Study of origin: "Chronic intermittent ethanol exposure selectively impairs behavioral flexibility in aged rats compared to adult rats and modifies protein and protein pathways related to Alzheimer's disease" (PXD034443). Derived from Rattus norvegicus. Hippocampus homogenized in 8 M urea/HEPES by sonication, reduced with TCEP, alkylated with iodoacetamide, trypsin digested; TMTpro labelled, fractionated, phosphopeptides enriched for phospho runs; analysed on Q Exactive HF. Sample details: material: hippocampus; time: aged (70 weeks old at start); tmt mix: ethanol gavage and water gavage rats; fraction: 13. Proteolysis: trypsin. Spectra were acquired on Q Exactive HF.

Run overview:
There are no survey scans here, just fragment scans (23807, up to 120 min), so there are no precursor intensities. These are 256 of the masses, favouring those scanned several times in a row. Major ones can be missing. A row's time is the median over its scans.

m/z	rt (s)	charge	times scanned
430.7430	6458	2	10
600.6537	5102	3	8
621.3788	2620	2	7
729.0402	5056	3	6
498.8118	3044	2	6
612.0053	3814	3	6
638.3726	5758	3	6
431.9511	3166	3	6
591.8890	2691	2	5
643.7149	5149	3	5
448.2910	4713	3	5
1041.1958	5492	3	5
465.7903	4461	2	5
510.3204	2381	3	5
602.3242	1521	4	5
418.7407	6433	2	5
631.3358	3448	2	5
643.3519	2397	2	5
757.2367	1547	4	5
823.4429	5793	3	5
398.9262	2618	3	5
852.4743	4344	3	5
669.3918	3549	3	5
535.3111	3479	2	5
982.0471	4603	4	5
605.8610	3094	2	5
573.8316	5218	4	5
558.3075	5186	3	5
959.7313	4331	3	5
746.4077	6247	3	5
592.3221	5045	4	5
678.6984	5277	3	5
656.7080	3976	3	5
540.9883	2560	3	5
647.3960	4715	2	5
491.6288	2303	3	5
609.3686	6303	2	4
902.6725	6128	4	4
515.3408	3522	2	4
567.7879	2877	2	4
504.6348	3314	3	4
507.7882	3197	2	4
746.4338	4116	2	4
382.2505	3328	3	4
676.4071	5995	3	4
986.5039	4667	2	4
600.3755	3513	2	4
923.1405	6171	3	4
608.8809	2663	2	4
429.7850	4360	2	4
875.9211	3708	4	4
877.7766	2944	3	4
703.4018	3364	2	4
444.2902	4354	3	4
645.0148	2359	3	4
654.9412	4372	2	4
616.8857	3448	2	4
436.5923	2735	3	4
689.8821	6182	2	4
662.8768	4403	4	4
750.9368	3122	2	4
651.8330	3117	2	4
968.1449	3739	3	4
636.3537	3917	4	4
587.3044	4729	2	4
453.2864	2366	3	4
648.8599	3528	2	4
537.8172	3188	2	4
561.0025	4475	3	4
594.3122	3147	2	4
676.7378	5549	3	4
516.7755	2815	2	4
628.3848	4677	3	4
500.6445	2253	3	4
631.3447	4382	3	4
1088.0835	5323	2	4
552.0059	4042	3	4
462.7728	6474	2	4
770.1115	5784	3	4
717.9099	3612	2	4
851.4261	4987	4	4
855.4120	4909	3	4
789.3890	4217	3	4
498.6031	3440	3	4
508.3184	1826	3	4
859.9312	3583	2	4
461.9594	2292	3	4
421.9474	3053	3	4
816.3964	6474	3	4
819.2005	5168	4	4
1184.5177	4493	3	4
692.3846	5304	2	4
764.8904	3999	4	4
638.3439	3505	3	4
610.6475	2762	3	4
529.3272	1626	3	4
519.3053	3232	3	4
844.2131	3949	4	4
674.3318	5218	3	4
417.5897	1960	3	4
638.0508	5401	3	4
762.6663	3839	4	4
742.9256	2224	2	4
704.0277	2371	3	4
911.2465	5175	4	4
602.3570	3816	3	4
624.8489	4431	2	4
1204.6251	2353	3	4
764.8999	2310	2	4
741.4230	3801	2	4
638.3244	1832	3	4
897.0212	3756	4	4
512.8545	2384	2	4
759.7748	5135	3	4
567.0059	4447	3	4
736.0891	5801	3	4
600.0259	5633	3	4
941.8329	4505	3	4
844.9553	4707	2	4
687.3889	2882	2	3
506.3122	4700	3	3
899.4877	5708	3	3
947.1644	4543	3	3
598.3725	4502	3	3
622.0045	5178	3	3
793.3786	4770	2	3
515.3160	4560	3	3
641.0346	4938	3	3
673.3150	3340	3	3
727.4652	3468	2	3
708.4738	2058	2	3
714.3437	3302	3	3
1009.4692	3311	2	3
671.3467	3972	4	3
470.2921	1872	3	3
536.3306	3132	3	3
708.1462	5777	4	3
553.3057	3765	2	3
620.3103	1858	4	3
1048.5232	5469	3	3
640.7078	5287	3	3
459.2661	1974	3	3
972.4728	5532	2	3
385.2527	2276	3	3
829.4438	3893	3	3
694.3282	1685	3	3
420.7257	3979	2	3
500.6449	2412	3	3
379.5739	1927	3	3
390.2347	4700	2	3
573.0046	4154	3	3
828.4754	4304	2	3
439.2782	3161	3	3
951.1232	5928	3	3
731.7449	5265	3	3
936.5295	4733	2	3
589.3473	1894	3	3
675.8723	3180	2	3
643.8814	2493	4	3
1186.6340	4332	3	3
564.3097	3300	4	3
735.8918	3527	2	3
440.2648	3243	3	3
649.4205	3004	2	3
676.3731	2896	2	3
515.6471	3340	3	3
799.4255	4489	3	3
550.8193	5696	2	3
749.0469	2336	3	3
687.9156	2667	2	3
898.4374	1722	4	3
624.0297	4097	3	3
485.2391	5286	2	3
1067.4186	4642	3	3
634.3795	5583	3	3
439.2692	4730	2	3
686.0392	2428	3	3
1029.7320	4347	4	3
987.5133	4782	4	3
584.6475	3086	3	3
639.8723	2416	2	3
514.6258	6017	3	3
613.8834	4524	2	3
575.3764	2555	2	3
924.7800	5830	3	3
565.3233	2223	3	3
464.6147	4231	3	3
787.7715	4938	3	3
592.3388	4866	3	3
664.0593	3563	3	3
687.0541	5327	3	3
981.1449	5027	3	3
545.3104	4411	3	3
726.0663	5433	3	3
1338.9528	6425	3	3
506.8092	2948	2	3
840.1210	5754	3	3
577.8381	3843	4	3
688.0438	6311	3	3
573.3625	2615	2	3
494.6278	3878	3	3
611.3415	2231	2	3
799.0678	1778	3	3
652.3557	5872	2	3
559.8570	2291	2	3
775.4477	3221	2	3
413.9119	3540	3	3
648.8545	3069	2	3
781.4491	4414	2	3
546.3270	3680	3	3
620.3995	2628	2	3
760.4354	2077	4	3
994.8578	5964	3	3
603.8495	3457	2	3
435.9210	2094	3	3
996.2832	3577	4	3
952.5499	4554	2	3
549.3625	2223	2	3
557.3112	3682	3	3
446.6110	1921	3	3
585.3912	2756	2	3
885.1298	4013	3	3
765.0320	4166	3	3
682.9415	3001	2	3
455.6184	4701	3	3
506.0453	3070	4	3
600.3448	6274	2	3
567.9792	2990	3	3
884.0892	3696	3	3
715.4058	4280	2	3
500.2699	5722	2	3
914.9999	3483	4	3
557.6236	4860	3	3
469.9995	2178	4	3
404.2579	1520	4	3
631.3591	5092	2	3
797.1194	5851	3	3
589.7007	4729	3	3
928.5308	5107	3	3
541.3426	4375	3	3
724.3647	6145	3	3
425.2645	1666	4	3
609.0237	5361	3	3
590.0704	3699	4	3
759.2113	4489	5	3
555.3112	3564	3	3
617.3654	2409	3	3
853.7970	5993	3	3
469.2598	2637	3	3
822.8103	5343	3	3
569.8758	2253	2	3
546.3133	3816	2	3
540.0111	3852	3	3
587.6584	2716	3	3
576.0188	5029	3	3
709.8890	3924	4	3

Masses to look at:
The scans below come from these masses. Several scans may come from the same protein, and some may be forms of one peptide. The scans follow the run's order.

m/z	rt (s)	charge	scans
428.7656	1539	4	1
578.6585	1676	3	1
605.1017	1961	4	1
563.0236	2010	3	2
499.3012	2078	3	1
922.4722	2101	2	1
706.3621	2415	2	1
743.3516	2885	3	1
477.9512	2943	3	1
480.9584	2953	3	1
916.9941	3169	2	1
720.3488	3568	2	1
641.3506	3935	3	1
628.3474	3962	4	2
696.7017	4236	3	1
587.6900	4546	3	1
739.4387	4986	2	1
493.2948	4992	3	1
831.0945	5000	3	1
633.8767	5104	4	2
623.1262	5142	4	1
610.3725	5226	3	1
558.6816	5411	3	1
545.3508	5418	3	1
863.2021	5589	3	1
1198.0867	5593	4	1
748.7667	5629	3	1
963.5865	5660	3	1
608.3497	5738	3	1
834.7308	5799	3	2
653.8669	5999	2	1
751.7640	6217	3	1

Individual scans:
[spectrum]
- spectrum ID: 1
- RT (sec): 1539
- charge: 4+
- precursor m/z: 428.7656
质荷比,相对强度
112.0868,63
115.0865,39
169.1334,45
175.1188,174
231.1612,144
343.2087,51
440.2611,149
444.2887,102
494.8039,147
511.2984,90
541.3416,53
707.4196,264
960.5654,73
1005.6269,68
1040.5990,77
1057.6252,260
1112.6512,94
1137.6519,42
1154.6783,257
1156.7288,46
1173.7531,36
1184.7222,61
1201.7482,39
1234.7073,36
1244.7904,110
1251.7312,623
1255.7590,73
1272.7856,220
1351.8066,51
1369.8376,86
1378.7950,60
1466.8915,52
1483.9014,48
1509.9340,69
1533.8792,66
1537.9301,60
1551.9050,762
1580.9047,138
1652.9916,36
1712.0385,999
Best match: [TMTpro]-RPPPPRPVAPPAR
Posterior probability: 99%
Fragment matches: {"Imm-R-NH3": 112.0868, "y1": 175.1188, "b1²⁺": 231.1612, "y3": 343.2087, "y4": 440.2611, "b6-NH3²⁺": 494.8039, "y5": 511.2984, "b2-NH3": 541.3416, "y7": 707.4196, "y9": 960.5654, "b6": 1005.6269, "y10-NH3": 1040.5990, "y10": 1057.6252, "y11-NH3": 1137.6519, "y11": 1154.6783, "a8": 1173.7531, "b8-NH3": 1184.7222, "b8": 1201.7482, "y12-NH3": 1234.7073, "a9": 1244.7904, "y12": 1251.7312, "b9-NH3": 1255.7590, "b9": 1272.7856, "b10": 1369.8376, "b11": 1466.8915, "a12": 1509.9340, "b12": 1537.9301, "precursor": 1712.0385}

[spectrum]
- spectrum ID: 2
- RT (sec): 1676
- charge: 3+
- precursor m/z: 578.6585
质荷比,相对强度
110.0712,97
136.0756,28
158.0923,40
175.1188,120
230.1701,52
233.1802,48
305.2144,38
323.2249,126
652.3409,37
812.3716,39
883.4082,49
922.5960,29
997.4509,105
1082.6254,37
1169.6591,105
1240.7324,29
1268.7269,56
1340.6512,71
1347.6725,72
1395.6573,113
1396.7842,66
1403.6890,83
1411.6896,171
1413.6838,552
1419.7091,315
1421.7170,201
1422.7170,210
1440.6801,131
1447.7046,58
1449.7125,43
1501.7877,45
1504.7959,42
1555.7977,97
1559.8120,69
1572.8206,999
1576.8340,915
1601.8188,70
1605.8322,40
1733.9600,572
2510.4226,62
Best match: [TMTpro]-K[TMTpro]NAC[Carbamidomethyl]SVQYR
Posterior probability: 90%
Fragment matches: {"Imm-Y": 136.0756, "y1-NH3": 158.0923, "y1": 175.1188, "whole tag": 305.2144, "y5": 652.3409, "y6": 812.3716, "y7": 883.4082, "b3": 922.5960, "y8": 997.4509, "b4": 1082.6254, "b5": 1169.6591, "a6": 1240.7324, "b6": 1268.7269, "b7": 1396.7842, "precursor": 1733.9600}

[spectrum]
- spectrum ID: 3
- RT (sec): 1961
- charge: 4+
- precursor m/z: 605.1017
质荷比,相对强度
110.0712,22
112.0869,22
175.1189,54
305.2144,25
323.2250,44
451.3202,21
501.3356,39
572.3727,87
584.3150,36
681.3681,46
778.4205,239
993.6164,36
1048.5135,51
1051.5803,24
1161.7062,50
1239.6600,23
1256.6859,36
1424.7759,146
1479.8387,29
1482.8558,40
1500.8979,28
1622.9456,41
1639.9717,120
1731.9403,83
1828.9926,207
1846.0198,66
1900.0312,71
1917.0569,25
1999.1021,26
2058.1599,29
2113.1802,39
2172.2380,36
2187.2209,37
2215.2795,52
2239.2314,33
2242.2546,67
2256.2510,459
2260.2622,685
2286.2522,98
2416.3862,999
Best match: [TMTpro]-PVAPPARPAPPQRPPPPSGAR
Posterior probability: 90%
Fragment matches: {"Imm-R-NH3": 112.0869, "y1": 175.1189, "whole tag": 305.2144, "b2": 501.3356, "b3": 572.3727, "y6": 584.3150, "y7": 681.3681, "y8": 778.4205, "b7": 993.6164, "b9": 1161.7062, "y12-NH3": 1239.6600, "y12": 1256.6859, "y14": 1424.7759, "b13-NH3": 1622.9456, "b13": 1639.9717, "y17-NH3": 1731.9403, "y18-NH3": 1828.9926, "y18": 1846.0198, "y19-NH3": 1900.0312, "y19": 1917.0569, "y20-NH3": 1999.1021, "b19": 2172.2380}

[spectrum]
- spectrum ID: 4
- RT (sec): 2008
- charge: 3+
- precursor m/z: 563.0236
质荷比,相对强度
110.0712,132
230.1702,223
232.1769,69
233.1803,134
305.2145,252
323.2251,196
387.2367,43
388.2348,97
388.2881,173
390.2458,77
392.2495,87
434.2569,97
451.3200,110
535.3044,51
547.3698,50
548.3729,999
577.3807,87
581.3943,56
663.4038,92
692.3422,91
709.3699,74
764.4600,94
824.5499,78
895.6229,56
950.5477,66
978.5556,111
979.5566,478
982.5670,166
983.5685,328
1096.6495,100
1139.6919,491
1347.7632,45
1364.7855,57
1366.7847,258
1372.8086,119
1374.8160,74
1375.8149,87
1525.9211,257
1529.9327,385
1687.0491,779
Best match: [TMTpro]-K[TMTpro]SVTDPK[TMTpro]
Posterior probability: 99%
Fragment matches: {"whole tag": 305.2145, "y1": 451.3200, "y2": 548.3729, "y3": 663.4038, "b2": 824.5499, "a3": 895.6229, "y6": 950.5477, "b5": 1139.6919, "precursor": 1687.0491}

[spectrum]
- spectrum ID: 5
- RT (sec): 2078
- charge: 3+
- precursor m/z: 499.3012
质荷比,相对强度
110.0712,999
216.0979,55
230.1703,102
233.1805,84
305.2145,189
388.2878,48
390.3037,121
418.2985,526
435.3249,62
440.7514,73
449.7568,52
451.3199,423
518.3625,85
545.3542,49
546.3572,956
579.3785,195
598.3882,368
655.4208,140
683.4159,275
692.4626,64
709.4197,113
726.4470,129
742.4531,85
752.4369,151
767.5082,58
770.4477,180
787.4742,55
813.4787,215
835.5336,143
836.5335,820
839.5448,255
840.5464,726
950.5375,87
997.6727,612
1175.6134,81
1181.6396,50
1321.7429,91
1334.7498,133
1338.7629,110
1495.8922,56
Best match: [TMTpro]-LQHSQFK[TMTpro]
Posterior probability: 99%
Fragment matches: {"Imm-H": 110.0712, "int. SQ": 216.0979, "whole tag": 305.2145, "a1": 390.3037, "b1": 418.2985, "b5-H2O²⁺": 440.7514, "b5²⁺": 449.7568, "y1": 451.3199, "a2": 518.3625, "b2": 546.3572, "y2": 598.3882, "a3": 655.4208, "b3": 683.4159, "y3-NH3": 709.4197, "y3": 726.4470, "a4": 742.4531, "b4-H2O": 752.4369, "b4": 770.4477, "y4": 813.4787, "y5": 950.5375, "precursor": 1495.8922}

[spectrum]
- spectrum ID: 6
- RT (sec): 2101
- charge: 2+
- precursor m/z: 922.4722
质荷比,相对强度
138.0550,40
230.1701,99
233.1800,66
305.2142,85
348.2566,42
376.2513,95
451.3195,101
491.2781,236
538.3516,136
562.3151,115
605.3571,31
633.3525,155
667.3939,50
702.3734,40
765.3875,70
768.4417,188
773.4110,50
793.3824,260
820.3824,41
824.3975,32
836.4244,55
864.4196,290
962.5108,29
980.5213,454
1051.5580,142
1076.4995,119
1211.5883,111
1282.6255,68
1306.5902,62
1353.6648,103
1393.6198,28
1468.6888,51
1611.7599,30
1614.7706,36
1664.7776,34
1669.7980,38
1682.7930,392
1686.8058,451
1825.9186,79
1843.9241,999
Best match: [TMTpro]-ADAAC[Carbamidomethyl]APDTESK[TMTpro]
Posterior probability: 99%
Fragment matches: {"whole tag": 305.2142, "a1": 348.2566, "b1": 376.2513, "y1": 451.3195, "b2": 491.2781, "y2": 538.3516, "b3": 562.3151, "a4": 605.3571, "b4": 633.3525, "y3": 667.3939, "a5": 765.3875, "y4": 768.4417, "b5": 793.3824, "a6": 836.4244, "b6": 864.4196, "y6-H2O": 962.5108, "y6": 980.5213, "y7": 1051.5580, "b8": 1076.4995, "y8": 1211.5883, "y9": 1282.6255, "b10": 1306.5902, "y10": 1353.6648, "b11": 1393.6198, "y11": 1468.6888, "precursor": 1843.9241}

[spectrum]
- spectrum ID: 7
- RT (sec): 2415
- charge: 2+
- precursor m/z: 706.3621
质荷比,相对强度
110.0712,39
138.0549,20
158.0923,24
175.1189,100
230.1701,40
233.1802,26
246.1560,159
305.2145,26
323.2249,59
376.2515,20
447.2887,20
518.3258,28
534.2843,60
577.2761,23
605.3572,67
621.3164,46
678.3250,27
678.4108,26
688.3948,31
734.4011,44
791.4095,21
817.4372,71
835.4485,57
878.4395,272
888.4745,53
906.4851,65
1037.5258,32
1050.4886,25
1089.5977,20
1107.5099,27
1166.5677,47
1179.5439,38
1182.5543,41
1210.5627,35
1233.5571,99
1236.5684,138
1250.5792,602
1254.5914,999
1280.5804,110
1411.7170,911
Best match: [TMTpro]-GGDSITAMEAR
Posterior probability: 99%
Fragment matches: {"y1-NH3": 158.0923, "y1": 175.1189, "y2": 246.1560, "whole tag": 305.2145, "b3": 534.2843, "y5": 577.2761, "b4": 621.3164, "y6": 678.3250, "b5": 734.4011, "y7": 791.4095, "b6-H2O": 817.4372, "b6": 835.4485, "y8": 878.4395, "b7-H2O": 888.4745, "b7": 906.4851, "b8": 1037.5258, "y10": 1050.4886, "b9": 1166.5677, "precursor": 1411.7170}

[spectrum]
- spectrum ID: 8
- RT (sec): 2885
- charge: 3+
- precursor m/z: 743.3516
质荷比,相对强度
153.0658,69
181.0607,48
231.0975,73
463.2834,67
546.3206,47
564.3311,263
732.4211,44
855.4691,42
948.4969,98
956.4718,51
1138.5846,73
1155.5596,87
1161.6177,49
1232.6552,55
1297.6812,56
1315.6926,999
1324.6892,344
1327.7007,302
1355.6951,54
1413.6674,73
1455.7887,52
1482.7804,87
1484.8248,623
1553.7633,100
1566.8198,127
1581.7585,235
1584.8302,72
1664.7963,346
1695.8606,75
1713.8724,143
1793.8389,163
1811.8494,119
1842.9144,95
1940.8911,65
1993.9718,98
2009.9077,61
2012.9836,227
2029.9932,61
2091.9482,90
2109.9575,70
Best match: unknown

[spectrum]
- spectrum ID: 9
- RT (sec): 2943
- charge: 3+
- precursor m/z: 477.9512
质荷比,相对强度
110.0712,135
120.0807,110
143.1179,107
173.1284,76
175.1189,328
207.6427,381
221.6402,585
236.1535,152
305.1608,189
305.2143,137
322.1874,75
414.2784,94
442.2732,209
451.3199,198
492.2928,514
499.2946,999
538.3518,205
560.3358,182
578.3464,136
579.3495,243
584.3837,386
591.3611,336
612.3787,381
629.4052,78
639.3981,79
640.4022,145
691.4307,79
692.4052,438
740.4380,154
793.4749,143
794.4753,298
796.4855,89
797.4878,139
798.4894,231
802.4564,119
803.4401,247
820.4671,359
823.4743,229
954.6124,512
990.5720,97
Best match: [TMTpro]-HGLQTVGIFR
Posterior probability: 99%
Fragment matches: {"Imm-H": 110.0712, "Imm-F": 120.0807, "y1": 175.1189, "b1²⁺": 221.6402, "y2-NH3": 305.1608, "whole tag": 305.2143, "y2": 322.1874, "a1": 414.2784, "b1": 442.2732, "y4": 492.2928, "b2": 499.2946, "a3": 584.3837, "y5": 591.3611, "b3": 612.3787, "y6": 692.4052, "b4": 740.4380, "y7-H2O": 802.4564, "y7-NH3": 803.4401, "y7": 820.4671, "b5-H2O": 823.4743, "y9": 990.5720}

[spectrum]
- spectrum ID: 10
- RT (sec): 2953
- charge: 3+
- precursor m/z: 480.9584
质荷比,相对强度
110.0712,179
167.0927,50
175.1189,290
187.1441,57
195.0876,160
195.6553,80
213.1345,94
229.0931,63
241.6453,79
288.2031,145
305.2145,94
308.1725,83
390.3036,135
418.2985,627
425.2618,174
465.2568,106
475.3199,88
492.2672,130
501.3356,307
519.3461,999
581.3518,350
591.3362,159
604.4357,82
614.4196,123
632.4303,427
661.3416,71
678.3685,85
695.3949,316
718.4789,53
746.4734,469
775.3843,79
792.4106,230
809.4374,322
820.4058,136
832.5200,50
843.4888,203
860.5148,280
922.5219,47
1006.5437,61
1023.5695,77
Best match: [TMTpro]-ITLNNVGHLR
Posterior probability: 99%
Fragment matches: {"Imm-H": 110.0712, "int. GH-CO": 167.0927, "y1": 175.1189, "int. GH": 195.0876, "y3²⁺": 213.1345, "int. NN": 229.0931, "y4²⁺": 241.6453, "y2": 288.2031, "whole tag": 305.2145, "int. GHL": 308.1725, "a1": 390.3036, "b1": 418.2985, "y3": 425.2618, "y4-NH3": 465.2568, "b2-H2O": 501.3356, "b2": 519.3461, "y5": 581.3518, "a3": 604.4357, "b3-H2O": 614.4196, "b3": 632.4303, "y6-NH3": 678.3685, "y6": 695.3949, "a4": 718.4789, "b4": 746.4734, "y7-NH3": 792.4106, "y7": 809.4374, "a5": 832.5200, "b5-NH3": 843.4888, "b5": 860.5148, "y8": 922.5219, "y9-NH3": 1006.5437, "y9": 1023.5695}

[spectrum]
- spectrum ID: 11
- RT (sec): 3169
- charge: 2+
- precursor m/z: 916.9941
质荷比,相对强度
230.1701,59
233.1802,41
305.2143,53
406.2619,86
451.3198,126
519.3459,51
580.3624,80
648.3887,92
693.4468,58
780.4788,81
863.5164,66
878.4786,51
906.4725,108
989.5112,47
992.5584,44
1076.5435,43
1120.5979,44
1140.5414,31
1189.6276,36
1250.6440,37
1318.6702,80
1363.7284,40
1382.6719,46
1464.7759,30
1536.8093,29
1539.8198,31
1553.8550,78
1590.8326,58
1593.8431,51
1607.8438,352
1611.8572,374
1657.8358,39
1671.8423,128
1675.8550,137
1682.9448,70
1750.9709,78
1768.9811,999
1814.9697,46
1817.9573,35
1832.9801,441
Best match: [TMTpro]-TLEEEM[Oxidation]SLEK[TMTpro]
Posterior probability: 99%
Fragment matches: {"whole tag": 305.2143, "b1": 406.2619, "y1": 451.3198, "b2": 519.3459, "y2": 580.3624, "b3": 648.3887, "y3": 693.4468, "y4": 780.4788, "y5-CH4SO": 863.5164, "a5": 878.4786, "b5": 906.4725, "b6-CH4SO": 989.5112, "y6-CH4SO": 992.5584, "b7-CH4SO": 1076.5435, "b7": 1140.5414, "b8-CH4SO": 1189.6276, "y8-CH4SO": 1250.6440, "b9-CH4SO": 1318.6702, "y9-CH4SO": 1363.7284, "b9": 1382.6719, "precursor": 1832.9801}

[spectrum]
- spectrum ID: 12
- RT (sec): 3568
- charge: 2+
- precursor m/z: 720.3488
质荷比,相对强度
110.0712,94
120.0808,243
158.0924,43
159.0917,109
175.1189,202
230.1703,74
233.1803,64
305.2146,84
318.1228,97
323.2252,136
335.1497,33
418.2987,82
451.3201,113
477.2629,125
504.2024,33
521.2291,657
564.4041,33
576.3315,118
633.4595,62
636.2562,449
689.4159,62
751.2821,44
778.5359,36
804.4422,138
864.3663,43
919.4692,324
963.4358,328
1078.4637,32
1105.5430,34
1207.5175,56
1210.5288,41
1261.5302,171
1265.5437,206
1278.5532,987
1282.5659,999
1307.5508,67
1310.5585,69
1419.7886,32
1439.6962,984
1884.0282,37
Best match: [TMTpro]-GDVIDDWC[Carbamidomethyl]R
Posterior probability: 99%
Fragment matches: {"y1-NH3": 158.0924, "Imm-W": 159.0917, "y1": 175.1189, "whole tag": 305.2146, "y2-NH3": 318.1228, "y2": 335.1497, "b2": 477.2629, "y3-NH3": 504.2024, "y3": 521.2291, "b3": 576.3315, "y4": 636.2562, "b4": 689.4159, "y5": 751.2821, "b5": 804.4422, "y6": 864.3663, "b6": 919.4692, "y7": 963.4358, "y8": 1078.4637, "b7": 1105.5430, "precursor": 1439.6962}

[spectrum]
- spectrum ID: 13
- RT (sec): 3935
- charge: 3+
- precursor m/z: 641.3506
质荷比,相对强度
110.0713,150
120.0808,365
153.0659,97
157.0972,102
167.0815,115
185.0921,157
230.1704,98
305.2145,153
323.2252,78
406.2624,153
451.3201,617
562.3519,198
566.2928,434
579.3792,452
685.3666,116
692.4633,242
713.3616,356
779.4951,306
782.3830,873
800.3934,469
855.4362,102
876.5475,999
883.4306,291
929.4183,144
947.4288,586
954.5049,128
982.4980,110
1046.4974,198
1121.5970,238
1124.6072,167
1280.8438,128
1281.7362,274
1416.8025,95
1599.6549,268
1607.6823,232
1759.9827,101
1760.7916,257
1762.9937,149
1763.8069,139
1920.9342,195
Best match: [TMTpro]-TC[Carbamidomethyl]FSM[Oxidation]VPSLQK[TMTpro]
Posterior probability: 99%
Fragment matches: {"Imm-F": 120.0808, "int. PS-CO": 157.0972, "int. PS-H2O": 167.0815, "int. PS": 185.0921, "whole tag": 305.2145, "b1": 406.2624, "y1": 451.3201, "y2-NH3": 562.3519, "b2": 566.2928, "y2": 579.3792, "a3": 685.3666, "y3": 692.4633, "b3": 713.3616, "y4": 779.4951, "b4-H2O": 782.3830, "b4": 800.3934, "y5": 876.5475, "b5-CH4SO": 883.4306, "b5-H2O": 929.4183, "b5": 947.4288, "b6-CH4SO": 982.4980, "b6": 1046.4974}

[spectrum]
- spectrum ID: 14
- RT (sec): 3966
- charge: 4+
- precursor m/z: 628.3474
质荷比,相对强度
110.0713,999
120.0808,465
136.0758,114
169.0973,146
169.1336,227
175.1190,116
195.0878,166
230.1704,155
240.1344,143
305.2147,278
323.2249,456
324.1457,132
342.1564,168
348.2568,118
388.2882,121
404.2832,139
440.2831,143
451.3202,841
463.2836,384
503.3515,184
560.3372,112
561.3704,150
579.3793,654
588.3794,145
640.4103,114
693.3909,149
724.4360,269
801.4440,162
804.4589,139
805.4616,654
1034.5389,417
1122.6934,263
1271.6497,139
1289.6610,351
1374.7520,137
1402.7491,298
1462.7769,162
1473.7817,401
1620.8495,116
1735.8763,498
Best match: [TMTpro]-HGFPYQPSALAFDPVQK[TMTpro]
Posterior probability: 99%
Fragment matches: {"Imm-H": 110.0713, "Imm-F": 120.0808, "Imm-Y": 136.0758, "whole tag": 305.2147, "y1": 451.3202, "y2-H2O": 561.3704, "y2": 579.3793, "b6": 1034.5389, "b9-H2O": 1271.6497, "b9": 1289.6610, "a10": 1374.7520, "b10": 1402.7491, "b11": 1473.7817, "b12": 1620.8495, "b13": 1735.8763}

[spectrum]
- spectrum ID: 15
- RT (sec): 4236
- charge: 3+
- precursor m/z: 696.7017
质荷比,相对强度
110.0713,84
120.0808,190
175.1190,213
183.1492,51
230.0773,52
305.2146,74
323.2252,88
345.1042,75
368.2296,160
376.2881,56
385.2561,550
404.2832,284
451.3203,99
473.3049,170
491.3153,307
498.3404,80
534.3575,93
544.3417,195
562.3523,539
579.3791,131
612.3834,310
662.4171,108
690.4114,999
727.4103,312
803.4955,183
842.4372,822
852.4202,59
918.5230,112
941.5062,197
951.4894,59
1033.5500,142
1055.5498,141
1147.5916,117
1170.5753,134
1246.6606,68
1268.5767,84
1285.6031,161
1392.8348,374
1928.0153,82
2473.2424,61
Best match: [TMTpro]-VSAQLDDNVDDNIPLR
Posterior probability: 99%
Fragment matches: {"y1": 175.1190, "int. DN": 230.0773, "whole tag": 305.2146, "int. DDN": 345.1042, "y3-NH3": 368.2296, "a1": 376.2881, "y3": 385.2561, "b1": 404.2832, "b2-H2O": 473.3049, "b2": 491.3153, "y4": 498.3404, "a3": 534.3575, "b3-H2O": 544.3417, "b3": 562.3523, "y5": 612.3834, "a4": 662.4171, "b4": 690.4114, "y6": 727.4103, "b5": 803.4955, "y7": 842.4372, "b6": 918.5230, "y8": 941.5062, "b7": 1033.5500, "y9": 1055.5498, "b8": 1147.5916, "y10": 1170.5753, "b9": 1246.6606, "y11-NH3": 1268.5767, "y11": 1285.6031}

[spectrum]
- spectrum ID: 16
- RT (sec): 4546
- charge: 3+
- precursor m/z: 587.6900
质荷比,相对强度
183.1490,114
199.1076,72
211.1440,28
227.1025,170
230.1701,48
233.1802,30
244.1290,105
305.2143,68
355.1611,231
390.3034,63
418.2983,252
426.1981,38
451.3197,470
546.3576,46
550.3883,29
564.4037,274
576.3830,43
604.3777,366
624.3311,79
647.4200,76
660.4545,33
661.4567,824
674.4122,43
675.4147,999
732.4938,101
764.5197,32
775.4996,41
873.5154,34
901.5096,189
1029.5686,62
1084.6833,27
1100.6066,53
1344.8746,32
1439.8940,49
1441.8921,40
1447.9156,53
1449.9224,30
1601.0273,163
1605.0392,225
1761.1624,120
Best match: [TMTpro]-LWAPEQAPLK[TMTpro]
Posterior probability: 99%
Fragment matches: {"int. PL-CO": 183.1490, "int. PE-CO": 199.1076, "int. PL": 211.1440, "int. PE": 227.1025, "whole tag": 305.2143, "int. PEQ": 355.1611, "a1": 390.3034, "b1": 418.2983, "int. APEQ": 426.1981, "y1": 451.3197, "y2": 564.4037, "a2": 576.3830, "b2": 604.3777, "a3": 647.4200, "y3": 661.4567, "b3": 675.4147, "y4": 732.4938, "a5": 873.5154, "b5": 901.5096, "b6": 1029.5686, "b7": 1100.6066}

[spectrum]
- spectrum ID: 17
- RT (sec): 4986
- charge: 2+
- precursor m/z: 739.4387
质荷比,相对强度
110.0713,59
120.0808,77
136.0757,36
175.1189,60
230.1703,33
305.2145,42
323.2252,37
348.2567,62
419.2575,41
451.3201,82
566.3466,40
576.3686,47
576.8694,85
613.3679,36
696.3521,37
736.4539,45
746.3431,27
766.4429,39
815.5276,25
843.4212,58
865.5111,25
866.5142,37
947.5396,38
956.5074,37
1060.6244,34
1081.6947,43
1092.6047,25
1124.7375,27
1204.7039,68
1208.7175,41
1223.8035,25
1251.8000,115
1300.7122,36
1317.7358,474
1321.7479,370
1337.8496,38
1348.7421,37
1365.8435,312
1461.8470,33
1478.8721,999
Best match: [TMTpro]-NIFSVPEIVR
Posterior probability: 90%
Fragment matches: {"Imm-F": 120.0808, "y1": 175.1189, "whole tag": 305.2145, "b1": 419.2575, "y5": 613.3679, "b4": 766.4429, "b5": 865.5111}

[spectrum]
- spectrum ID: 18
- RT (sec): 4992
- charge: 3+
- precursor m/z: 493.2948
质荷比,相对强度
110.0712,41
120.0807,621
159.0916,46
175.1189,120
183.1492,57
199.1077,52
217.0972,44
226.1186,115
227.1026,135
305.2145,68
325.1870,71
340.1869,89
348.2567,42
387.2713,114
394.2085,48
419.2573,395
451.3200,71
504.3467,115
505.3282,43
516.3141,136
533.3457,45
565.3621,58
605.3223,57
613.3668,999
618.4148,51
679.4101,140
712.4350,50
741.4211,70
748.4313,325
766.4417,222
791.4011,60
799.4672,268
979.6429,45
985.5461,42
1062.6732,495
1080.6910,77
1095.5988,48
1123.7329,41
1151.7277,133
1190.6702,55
Same neutral mass as scan 17, in a different charge state and at about the same time. Recurring here: scan 17's b1, b4, y1 and y5.
Best match: [TMTpro]-NIFSVPEIVR
Posterior probability: 99%
Fragment matches: {"Imm-F": 120.0807, "y1": 175.1189, "int. PE-CO": 199.1077, "int. PE": 227.1026, "whole tag": 305.2145, "int. PEI": 340.1869, "y3": 387.2713, "b1": 419.2573, "a2": 504.3467, "y4": 516.3141, "y5": 613.3668, "b3": 679.4101, "y6": 712.4350, "b4-H2O": 748.4313, "b4": 766.4417, "y7": 799.4672}

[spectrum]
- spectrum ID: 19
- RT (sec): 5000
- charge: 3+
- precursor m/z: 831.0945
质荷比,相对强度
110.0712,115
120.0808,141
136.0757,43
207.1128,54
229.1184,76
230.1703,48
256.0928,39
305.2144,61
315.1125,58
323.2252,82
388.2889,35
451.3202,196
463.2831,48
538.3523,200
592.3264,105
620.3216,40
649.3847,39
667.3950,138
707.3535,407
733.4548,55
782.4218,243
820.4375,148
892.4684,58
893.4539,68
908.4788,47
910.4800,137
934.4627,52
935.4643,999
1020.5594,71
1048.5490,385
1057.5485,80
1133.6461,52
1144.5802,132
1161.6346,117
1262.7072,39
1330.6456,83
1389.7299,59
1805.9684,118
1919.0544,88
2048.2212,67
Best match: [TMTpro]-SAEDLDLLN[Deamidated]ASFQDESK[TMTpro]
Posterior probability: 95%
Fragment matches: {"Imm-F": 120.0808, "int. DL": 229.1184, "whole tag": 305.2144, "y1": 451.3202, "b2": 463.2831, "y2": 538.3523, "b3": 592.3264, "y3-H2O": 649.3847, "y3": 667.3950, "b4": 707.3535, "y4": 782.4218, "b5": 820.4375, "y5-H2O": 892.4684, "y5-NH3": 893.4539, "y5": 910.4800, "b6": 935.4643, "a7": 1020.5594, "b7": 1048.5490, "y6": 1057.5485, "y7": 1144.5802, "b8": 1161.6346, "y9": 1330.6456}

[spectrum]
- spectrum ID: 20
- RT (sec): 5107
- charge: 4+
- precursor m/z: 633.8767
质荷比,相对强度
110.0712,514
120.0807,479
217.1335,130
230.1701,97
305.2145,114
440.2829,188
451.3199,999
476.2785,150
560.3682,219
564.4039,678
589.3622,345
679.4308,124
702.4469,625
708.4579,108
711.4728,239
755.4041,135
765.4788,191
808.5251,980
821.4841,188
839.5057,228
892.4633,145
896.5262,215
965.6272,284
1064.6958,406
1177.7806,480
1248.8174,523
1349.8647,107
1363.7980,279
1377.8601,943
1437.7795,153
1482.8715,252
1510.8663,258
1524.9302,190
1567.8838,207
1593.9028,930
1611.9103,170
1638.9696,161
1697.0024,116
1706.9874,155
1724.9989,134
Best match: [TMTpro]-IK[TMTpro]DVLAEFNEGGSLK[TMTpro]
Posterior probability: 99%
Fragment matches: {"Imm-F": 120.0807, "whole tag": 305.2145, "y1": 451.3199, "y2": 564.4039, "y4": 708.4579, "y5": 765.4788, "b3": 965.6272, "b4": 1064.6958, "b5": 1177.7806, "b6": 1248.8174, "a7": 1349.8647, "b7": 1377.8601, "b8": 1524.9302, "b9": 1638.9696}

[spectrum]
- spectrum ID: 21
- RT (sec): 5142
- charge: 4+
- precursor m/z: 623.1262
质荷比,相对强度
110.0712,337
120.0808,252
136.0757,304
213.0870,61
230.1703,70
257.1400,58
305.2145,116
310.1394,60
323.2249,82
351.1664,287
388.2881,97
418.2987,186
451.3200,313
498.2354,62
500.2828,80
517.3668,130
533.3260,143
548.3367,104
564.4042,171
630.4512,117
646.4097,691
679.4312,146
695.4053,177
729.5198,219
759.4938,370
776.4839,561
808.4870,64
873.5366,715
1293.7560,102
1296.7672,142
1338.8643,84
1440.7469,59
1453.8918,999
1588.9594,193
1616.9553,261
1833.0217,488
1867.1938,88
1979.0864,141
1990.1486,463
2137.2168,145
Best match: [TMTpro]-IVEIFK[TMTpro]DYPPDIK[TMTpro]
Posterior probability: 99%
Fragment matches: {"Imm-F": 120.0808, "Imm-Y": 136.0757, "int. PD": 213.0870, "whole tag": 305.2145, "int. PPD": 310.1394, "b1": 418.2987, "y1": 451.3200, "b2": 517.3668, "int. K[TMTpro]D": 548.3367, "y2": 564.4042, "b3": 646.4097, "y3": 679.4312, "int. FK[TMTpro]D": 695.4053, "b4": 759.4938, "y4": 776.4839, "int. IFK[TMTpro]D": 808.4870, "y5": 873.5366, "b6": 1338.8643, "b7": 1453.8918, "a8": 1588.9594, "b8": 1616.9553}

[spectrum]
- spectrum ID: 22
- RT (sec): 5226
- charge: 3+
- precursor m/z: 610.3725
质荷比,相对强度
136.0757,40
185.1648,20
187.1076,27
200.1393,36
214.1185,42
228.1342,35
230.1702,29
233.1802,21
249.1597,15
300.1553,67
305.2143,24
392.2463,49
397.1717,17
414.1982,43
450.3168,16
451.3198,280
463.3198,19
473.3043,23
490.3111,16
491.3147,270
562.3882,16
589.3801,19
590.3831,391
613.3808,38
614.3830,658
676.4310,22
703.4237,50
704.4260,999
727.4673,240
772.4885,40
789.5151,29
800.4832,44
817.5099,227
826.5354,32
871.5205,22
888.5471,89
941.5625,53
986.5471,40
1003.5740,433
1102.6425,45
Best match: [TMTpro]-SVVNLADVIYK[TMTpro]
Posterior probability: 99%
Fragment matches: {"Imm-Y": 136.0757, "int. NL-CO": 200.1393, "int. VN": 214.1185, "int. NL": 228.1342, "int. LAD": 300.1553, "whole tag": 305.2143, "b1": 392.2463, "int. NLAD": 414.1982, "y1": 451.3198, "a2": 463.3198, "b2-H2O": 473.3043, "b2": 491.3147, "a3": 562.3882, "b3": 590.3831, "y2": 614.3830, "a4": 676.4310, "b4": 704.4260, "y3": 727.4673, "a5": 789.5151, "b5-NH3": 800.4832, "b5": 817.5099, "y4": 826.5354, "b6-NH3": 871.5205, "b6": 888.5471, "y5": 941.5625, "b7-NH3": 986.5471, "b7": 1003.5740, "b8": 1102.6425}

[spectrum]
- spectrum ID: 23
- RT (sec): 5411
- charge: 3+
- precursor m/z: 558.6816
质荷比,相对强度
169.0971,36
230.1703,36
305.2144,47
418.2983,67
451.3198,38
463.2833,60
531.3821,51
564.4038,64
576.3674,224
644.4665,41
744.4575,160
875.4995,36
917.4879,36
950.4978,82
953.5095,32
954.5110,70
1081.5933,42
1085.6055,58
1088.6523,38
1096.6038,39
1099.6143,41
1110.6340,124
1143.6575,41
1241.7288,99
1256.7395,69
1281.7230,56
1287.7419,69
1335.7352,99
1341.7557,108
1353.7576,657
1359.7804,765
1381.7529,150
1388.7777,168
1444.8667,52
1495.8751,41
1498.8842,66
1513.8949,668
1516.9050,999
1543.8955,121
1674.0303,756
Best match: [TMTpro]-ILLISEDLK[TMTpro] with a sodium ion in place of a proton (+21.982 Da) (unlocalised)
Posterior probability: 40%
Fragment matches: {"whole tag": 305.2144, "b1": 418.2983, "y1": 451.3198, "b2": 531.3821, "y2": 564.4038, "b3": 644.4665, "y5": 917.4879, "b7": 1110.6340, "y7": 1143.6575, "y8": 1256.7395, "precursor": 1674.0303}

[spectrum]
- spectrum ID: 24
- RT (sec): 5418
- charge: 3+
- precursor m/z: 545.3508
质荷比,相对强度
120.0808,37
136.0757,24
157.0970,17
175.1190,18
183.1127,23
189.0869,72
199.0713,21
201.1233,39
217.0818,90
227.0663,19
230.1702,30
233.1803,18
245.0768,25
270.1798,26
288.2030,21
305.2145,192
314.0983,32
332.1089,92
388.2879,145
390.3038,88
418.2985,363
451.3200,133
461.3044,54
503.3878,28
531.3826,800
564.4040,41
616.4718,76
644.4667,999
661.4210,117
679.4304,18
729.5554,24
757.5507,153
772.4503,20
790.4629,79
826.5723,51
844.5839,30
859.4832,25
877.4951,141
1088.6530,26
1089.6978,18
Best match: [TMTpro]-ILLISE[Dehydrated]DLK[TMTpro]
Posterior probability: 55%
Alternatives: [TMTpro]-ILLISED[Dehydrated]LK[TMTpro] (prob. 30%)
Same sequence; the site is what is uncertain.
Fragment matches for the first candidate: {"int. IS-H2O": 183.1127, "int. SE[Dehydrated]": 199.0713, "int. IS": 201.1233, "int. E[Dehydrated]D": 227.0663, "whole tag": 305.2145, "int. SE[Dehydrated]D": 314.0983, "a1": 390.3038, "b1": 418.2985, "y1": 451.3200, "a2": 503.3878, "b2": 531.3826, "y2": 564.4040, "a3": 616.4718, "b3": 644.4667, "y3-H2O": 661.4210, "y3": 679.4304, "a4": 729.5554, "b4": 757.5507, "y4-H2O": 772.4503, "y4": 790.4629, "b5-H2O": 826.5723, "b5": 844.5839, "y5-H2O": 859.4832, "y5": 877.4951}

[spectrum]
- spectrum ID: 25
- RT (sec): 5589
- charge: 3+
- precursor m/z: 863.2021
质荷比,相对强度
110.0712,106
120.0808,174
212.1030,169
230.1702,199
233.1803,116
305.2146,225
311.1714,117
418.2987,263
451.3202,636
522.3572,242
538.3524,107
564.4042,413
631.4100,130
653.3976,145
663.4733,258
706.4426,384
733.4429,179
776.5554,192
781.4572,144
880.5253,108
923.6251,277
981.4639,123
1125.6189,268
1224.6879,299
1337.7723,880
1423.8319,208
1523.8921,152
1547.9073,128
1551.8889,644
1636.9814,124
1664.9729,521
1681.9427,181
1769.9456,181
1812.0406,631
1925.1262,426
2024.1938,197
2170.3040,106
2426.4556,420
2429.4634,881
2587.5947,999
Best match: [TMTpro]-ISLDK[TMTpro]EEQIFLVLK[TMTpro]
Posterior probability: 99%
Fragment matches: {"Imm-F": 120.0808, "whole tag": 305.2146, "b1": 418.2987, "y1": 451.3202, "y2": 564.4042, "y3": 663.4733, "b4": 733.4429, "y4": 776.5554, "y5": 923.6251, "b7": 1423.8319, "a8": 1523.8921, "b8": 1551.8889, "a9": 1636.9814, "b9": 1664.9729, "b10": 1812.0406, "b11": 1925.1262, "b12": 2024.1938, "y13": 2170.3040, "precursor": 2587.5947}

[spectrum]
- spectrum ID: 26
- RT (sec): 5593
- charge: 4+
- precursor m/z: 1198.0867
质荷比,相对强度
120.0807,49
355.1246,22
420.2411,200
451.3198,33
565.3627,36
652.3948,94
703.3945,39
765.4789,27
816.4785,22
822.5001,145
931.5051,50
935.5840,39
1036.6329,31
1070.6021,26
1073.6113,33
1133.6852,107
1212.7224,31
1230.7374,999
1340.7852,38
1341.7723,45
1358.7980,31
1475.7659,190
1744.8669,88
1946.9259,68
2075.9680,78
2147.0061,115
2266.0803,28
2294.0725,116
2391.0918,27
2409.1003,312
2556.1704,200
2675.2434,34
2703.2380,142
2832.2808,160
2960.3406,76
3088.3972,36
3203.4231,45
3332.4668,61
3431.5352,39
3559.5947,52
Best match: [TMTpro]-DPSVLDETASRPGDSDEAFDFFEQQDEVQPPTLGLSNK[TMTpro]
Posterior probability: 99%
Fragment matches: {"Imm-F": 120.0807, "b1": 420.2411, "y1": 451.3198, "y2": 565.3627, "y3": 652.3948, "b4": 703.3945, "y4": 765.4789, "b5": 816.4785, "y5": 822.5001, "b6": 931.5051, "y6": 935.5840, "y7": 1036.6329, "y8": 1133.6852, "y9-H2O": 1212.7224, "y9": 1230.7374, "y10-H2O": 1340.7852, "y10-NH3": 1341.7723, "y10": 1358.7980, "b11": 1475.7659, "b14": 1744.8669, "b16": 1946.9259, "b17": 2075.9680, "b18": 2147.0061, "a19": 2266.0803, "b19": 2294.0725, "b20-H2O": 2391.0918, "b20": 2409.1003, "b21": 2556.1704, "a22": 2675.2434, "b22": 2703.2380, "b23": 2832.2808, "b24": 2960.3406, "b25": 3088.3972, "b26": 3203.4231, "b27": 3332.4668, "b28": 3431.5352, "b29": 3559.5947}

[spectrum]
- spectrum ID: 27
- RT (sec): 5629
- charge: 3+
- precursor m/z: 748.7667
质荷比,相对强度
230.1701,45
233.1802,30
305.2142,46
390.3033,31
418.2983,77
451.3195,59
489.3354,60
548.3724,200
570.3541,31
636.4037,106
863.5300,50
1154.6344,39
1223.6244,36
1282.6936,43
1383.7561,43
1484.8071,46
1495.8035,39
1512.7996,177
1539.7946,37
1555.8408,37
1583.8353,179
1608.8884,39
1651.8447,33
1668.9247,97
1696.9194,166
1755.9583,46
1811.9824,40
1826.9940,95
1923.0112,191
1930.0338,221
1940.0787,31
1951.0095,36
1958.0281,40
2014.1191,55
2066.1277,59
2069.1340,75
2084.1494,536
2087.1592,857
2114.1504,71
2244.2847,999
Best match: unknown

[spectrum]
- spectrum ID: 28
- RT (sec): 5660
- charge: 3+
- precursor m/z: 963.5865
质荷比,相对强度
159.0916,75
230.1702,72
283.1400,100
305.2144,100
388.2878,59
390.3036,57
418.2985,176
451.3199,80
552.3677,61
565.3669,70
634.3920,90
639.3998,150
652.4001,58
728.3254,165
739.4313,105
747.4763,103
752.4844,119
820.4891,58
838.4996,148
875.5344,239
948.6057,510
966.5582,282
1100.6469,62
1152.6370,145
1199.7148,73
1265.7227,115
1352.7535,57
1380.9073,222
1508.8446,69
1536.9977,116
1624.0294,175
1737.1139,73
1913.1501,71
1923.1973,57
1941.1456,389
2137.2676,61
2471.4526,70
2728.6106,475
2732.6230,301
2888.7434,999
Best match: [TMTpro]-IFSSVQWLSGVK[TMTpro]PVLSTK[TMTpro]
Posterior probability: 99%
Fragment matches: {"Imm-W": 159.0916, "whole tag": 305.2144, "a1": 390.3036, "b1": 418.2985, "y1": 451.3199, "y2": 552.3677, "b2": 565.3669, "b3-H2O": 634.3920, "y3": 639.3998, "b3": 652.4001, "b4": 739.4313, "y4": 752.4844, "b5-H2O": 820.4891, "b5": 838.4996, "y6": 948.6057, "b6": 966.5582, "b7": 1152.6370, "b8": 1265.7227, "b9": 1352.7535, "y7": 1380.9073, "b11": 1508.8446, "y9": 1536.9977, "y10": 1624.0294, "y11": 1737.1139, "a12": 1913.1501, "y12": 1923.1973, "b12": 1941.1456, "b14": 2137.2676, "y17": 2471.4526, "precursor": 2888.7434}

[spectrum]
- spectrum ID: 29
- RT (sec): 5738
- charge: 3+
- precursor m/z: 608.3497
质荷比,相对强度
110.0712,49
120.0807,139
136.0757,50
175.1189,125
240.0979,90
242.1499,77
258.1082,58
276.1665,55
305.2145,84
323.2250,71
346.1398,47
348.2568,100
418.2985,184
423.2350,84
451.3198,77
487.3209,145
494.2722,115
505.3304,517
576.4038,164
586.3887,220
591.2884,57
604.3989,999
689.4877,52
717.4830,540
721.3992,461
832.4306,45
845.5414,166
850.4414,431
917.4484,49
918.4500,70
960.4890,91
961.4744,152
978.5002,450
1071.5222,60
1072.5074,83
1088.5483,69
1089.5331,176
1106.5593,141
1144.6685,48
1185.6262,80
Best match: [TMTpro]-LSVLQQELNAFTR
Posterior probability: 99%
Fragment matches: {"Imm-F": 120.0807, "y1": 175.1189, "int. QE-H2O": 240.0979, "int. LQ": 242.1499, "int. QE": 258.1082, "y2": 276.1665, "whole tag": 305.2145, "b1": 418.2985, "y3": 423.2350, "b2-H2O": 487.3209, "y4": 494.2722, "b2": 505.3304, "a3": 576.4038, "b3-H2O": 586.3887, "y5-NH3": 591.2884, "b3": 604.3989, "a4": 689.4877, "b4": 717.4830, "y6": 721.3992, "y7-H2O": 832.4306, "b5": 845.5414, "y7": 850.4414, "y8-H2O": 960.4890, "y8-NH3": 961.4744, "y8": 978.5002, "y9-H2O": 1088.5483, "y9-NH3": 1089.5331, "y9": 1106.5593}

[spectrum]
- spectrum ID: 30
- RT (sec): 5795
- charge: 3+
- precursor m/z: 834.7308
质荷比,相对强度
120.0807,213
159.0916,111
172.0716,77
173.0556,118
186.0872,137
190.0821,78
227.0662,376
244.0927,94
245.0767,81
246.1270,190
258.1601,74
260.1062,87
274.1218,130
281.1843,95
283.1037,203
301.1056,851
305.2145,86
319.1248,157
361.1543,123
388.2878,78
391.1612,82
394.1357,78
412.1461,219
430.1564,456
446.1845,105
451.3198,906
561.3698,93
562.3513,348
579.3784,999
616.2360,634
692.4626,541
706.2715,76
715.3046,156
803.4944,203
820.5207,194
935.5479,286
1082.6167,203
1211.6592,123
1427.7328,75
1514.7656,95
Best match: [Acetyl]-SDGQWVC[Carbamidomethyl]LSSEEFDQLQK[TMTpro]
Posterior probability: 99%
Fragment matches: {"Imm-F": 120.0807, "Imm-W": 159.0916, "int. DG": 173.0556, "int. GQ": 186.0872, "b2-H2O": 227.0662, "int. DQ": 244.0927, "b2": 245.0767, "int. C[Carbamidomethyl]L-CO": 246.1270, "int. VC[Carbamidomethyl]": 260.1062, "int. C[Carbamidomethyl]L": 274.1218, "whole tag": 305.2145, "int. C[Carbamidomethyl]LS": 361.1543, "int. FDQ": 391.1612, "b4-H2O": 412.1461, "b4": 430.1564, "int. WVC[Carbamidomethyl]": 446.1845, "y1": 451.3198, "y2-H2O": 561.3698, "y2-NH3": 562.3513, "y2": 579.3784, "b5": 616.2360, "y3": 692.4626, "b6": 715.3046, "y4-NH3": 803.4944, "y4": 820.5207, "y5": 935.5479, "y6": 1082.6167, "y7": 1211.6592, "y9": 1427.7328, "y10": 1514.7656}

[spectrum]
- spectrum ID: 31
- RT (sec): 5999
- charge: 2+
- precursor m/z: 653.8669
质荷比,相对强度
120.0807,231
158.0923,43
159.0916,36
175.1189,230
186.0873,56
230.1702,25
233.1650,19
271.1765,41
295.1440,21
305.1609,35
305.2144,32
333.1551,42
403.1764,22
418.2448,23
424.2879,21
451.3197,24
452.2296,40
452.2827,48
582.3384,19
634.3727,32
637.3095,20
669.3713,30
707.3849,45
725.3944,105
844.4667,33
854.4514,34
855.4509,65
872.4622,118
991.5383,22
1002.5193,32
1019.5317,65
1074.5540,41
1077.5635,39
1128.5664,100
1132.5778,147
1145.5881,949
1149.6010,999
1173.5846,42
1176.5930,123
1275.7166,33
Best match: [TMTpro]-FWSFFLR
Posterior probability: 99%
Fragment matches: {"Imm-F": 120.0807, "y1-NH3": 158.0923, "Imm-W": 159.0916, "y1": 175.1189, "y2-NH3": 271.1765, "whole tag": 305.2144, "y3-NH3": 418.2448, "a1": 424.2879, "b1": 452.2827, "y4": 582.3384, "y5": 669.3713, "b3-H2O": 707.3849, "b3": 725.3944, "a4": 844.4667, "b4-H2O": 854.4514, "y6": 855.4509, "b4": 872.4622, "a5": 991.5383, "b5": 1019.5317}

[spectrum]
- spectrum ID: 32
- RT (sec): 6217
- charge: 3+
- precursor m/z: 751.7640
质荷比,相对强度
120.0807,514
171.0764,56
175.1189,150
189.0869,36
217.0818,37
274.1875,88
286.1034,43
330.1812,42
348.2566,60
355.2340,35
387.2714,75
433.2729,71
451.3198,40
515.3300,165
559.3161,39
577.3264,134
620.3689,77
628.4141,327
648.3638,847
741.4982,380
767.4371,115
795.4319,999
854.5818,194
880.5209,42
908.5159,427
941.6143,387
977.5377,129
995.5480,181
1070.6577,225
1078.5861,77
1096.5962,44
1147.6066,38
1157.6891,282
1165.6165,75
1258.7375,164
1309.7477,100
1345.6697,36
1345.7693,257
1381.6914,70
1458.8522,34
Best match: [TMTpro]-QSGAFLSTSESLILQLVR
Posterior probability: 99%
Fragment matches: {"Imm-F": 120.0807, "int. ST-H2O": 171.0764, "y1": 175.1189, "int. ST": 189.0869, "int. SE": 217.0818, "y2": 274.1875, "int. ILQ": 355.2340, "y3": 387.2714, "b1": 433.2729, "y4": 515.3300, "b3-H2O": 559.3161, "b3": 577.3264, "a4": 620.3689, "y5": 628.4141, "b4": 648.3638, "y6": 741.4982, "a5": 767.4371, "b5": 795.4319, "y7": 854.5818, "a6": 880.5209, "b6": 908.5159, "y8": 941.6143, "b7-H2O": 977.5377, "b7": 995.5480, "y9": 1070.6577, "b8-H2O": 1078.5861, "b8": 1096.5962, "y10": 1157.6891, "b9-H2O": 1165.6165, "y11": 1258.7375, "y12": 1345.7693, "b11-H2O": 1381.6914, "y13": 1458.8522}

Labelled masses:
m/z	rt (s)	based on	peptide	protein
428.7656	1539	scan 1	[TMTpro]-RPPPPRPVAPPAR	Synj1
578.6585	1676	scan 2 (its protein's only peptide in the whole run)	[TMTpro]-K[TMTpro]NAC[Carbamidomethyl]SVQYR	Dock4 (rests on one peptide)
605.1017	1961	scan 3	[TMTpro]-PVAPPARPAPPQRPPPPSGAR	Synj1
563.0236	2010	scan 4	[TMTpro]-K[TMTpro]SVTDPK[TMTpro]	Dgkg
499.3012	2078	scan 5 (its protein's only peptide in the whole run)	[TMTpro]-LQHSQFK[TMTpro]	Plxnb1 (rests on one peptide)
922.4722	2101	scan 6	[TMTpro]-ADAAC[Carbamidomethyl]APDTESK[TMTpro]	Dgkg
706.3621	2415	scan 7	[TMTpro]-GGDSITAMEAR	Nrp2
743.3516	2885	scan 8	unassigned	-
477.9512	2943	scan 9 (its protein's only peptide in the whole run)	[TMTpro]-HGLQTVGIFR	Arhgap6 (rests on one peptide)
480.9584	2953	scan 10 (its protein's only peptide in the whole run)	[TMTpro]-ITLNNVGHLR	Gpsm1 (rests on one peptide)
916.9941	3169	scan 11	[TMTpro]-TLEEEM[Oxidation]SLEK[TMTpro]	Synj1
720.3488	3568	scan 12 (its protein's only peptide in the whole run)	[TMTpro]-GDVIDDWC[Carbamidomethyl]R	Astn2 (rests on one peptide)
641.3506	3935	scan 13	[TMTpro]-TC[Carbamidomethyl]FSM[Oxidation]VPSLQK[TMTpro]	Isoc2a
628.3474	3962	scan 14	[TMTpro]-HGFPYQPSALAFDPVQK[TMTpro]	Stxbp5
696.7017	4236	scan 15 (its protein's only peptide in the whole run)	[TMTpro]-VSAQLDDNVDDNIPLR	Snx13 (rests on one peptide)
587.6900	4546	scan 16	[TMTpro]-LWAPEQAPLK[TMTpro]	Dstn
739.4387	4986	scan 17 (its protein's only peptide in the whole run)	[TMTpro]-NIFSVPEIVR	Exoc3 (rests on one peptide)
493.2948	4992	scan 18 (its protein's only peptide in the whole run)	[TMTpro]-NIFSVPEIVR	Exoc3 (rests on one peptide)
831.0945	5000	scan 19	[TMTpro]-SAEDLDLLN[Deamidated]ASFQDESK[TMTpro]	Synj1
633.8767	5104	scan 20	[TMTpro]-IK[TMTpro]DVLAEFNEGGSLK[TMTpro]	Dgkg
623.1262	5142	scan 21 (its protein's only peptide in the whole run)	[TMTpro]-IVEIFK[TMTpro]DYPPDIK[TMTpro]	Mlc1 (rests on one peptide)
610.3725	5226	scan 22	[TMTpro]-SVVNLADVIYK[TMTpro]	Adam11
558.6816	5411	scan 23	[TMTpro]-ILLISEDLK[TMTpro], carrying a sodium ion in place of a proton (+21.982 Da) at an undetermined site (only a guess)	Ppid, if the peptide is right
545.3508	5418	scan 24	[TMTpro]-ILLISE[Dehydrated]DLK[TMTpro] (site uncertain)	Ppid
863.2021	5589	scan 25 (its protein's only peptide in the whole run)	[TMTpro]-ISLDK[TMTpro]EEQIFLVLK[TMTpro]	Brsk1 (rests on one peptide)
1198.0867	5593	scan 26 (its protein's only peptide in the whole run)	[TMTpro]-DPSVLDETASRPGDSDEAFDFFEQQDEVQPPTLGLSNK[TMTpro]	Hs1bp3 (rests on one peptide)
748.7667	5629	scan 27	unassigned	-
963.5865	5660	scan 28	[TMTpro]-IFSSVQWLSGVK[TMTpro]PVLSTK[TMTpro]	Ube2o
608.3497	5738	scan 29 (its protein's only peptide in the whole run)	[TMTpro]-LSVLQQELNAFTR	Mtcl2 (rests on one peptide)
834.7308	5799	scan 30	[Acetyl]-SDGQWVC[Carbamidomethyl]LSSEEFDQLQK[TMTpro]	Dgkg
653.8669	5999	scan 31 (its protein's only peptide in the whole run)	[TMTpro]-FWSFFLR	Larp1 (rests on one peptide)
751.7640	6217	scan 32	[TMTpro]-QSGAFLSTSESLILQLVR	Isoc2a

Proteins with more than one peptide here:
- Scans 1, 3, 11 and 19: 4 peptides of Synaptojanin-1 (Synj1, Q62910). These scans cover residues 820-836, 976-985 and 1104-1130 of its 1574 residues.
- Scans 4, 6, 20 and 30: 4 peptides of Diacylglycerol kinase gamma (Dgkg, P49620). These scans cover residues 2-19, 28-42, 113-124 and 682-688 of its 788 residues.
- Scans 13 and 32: 2 peptides of RCG22622 (Isoc2a, A6KNQ0). These scans cover residues 83-93 and 153-170 of its 209 residues.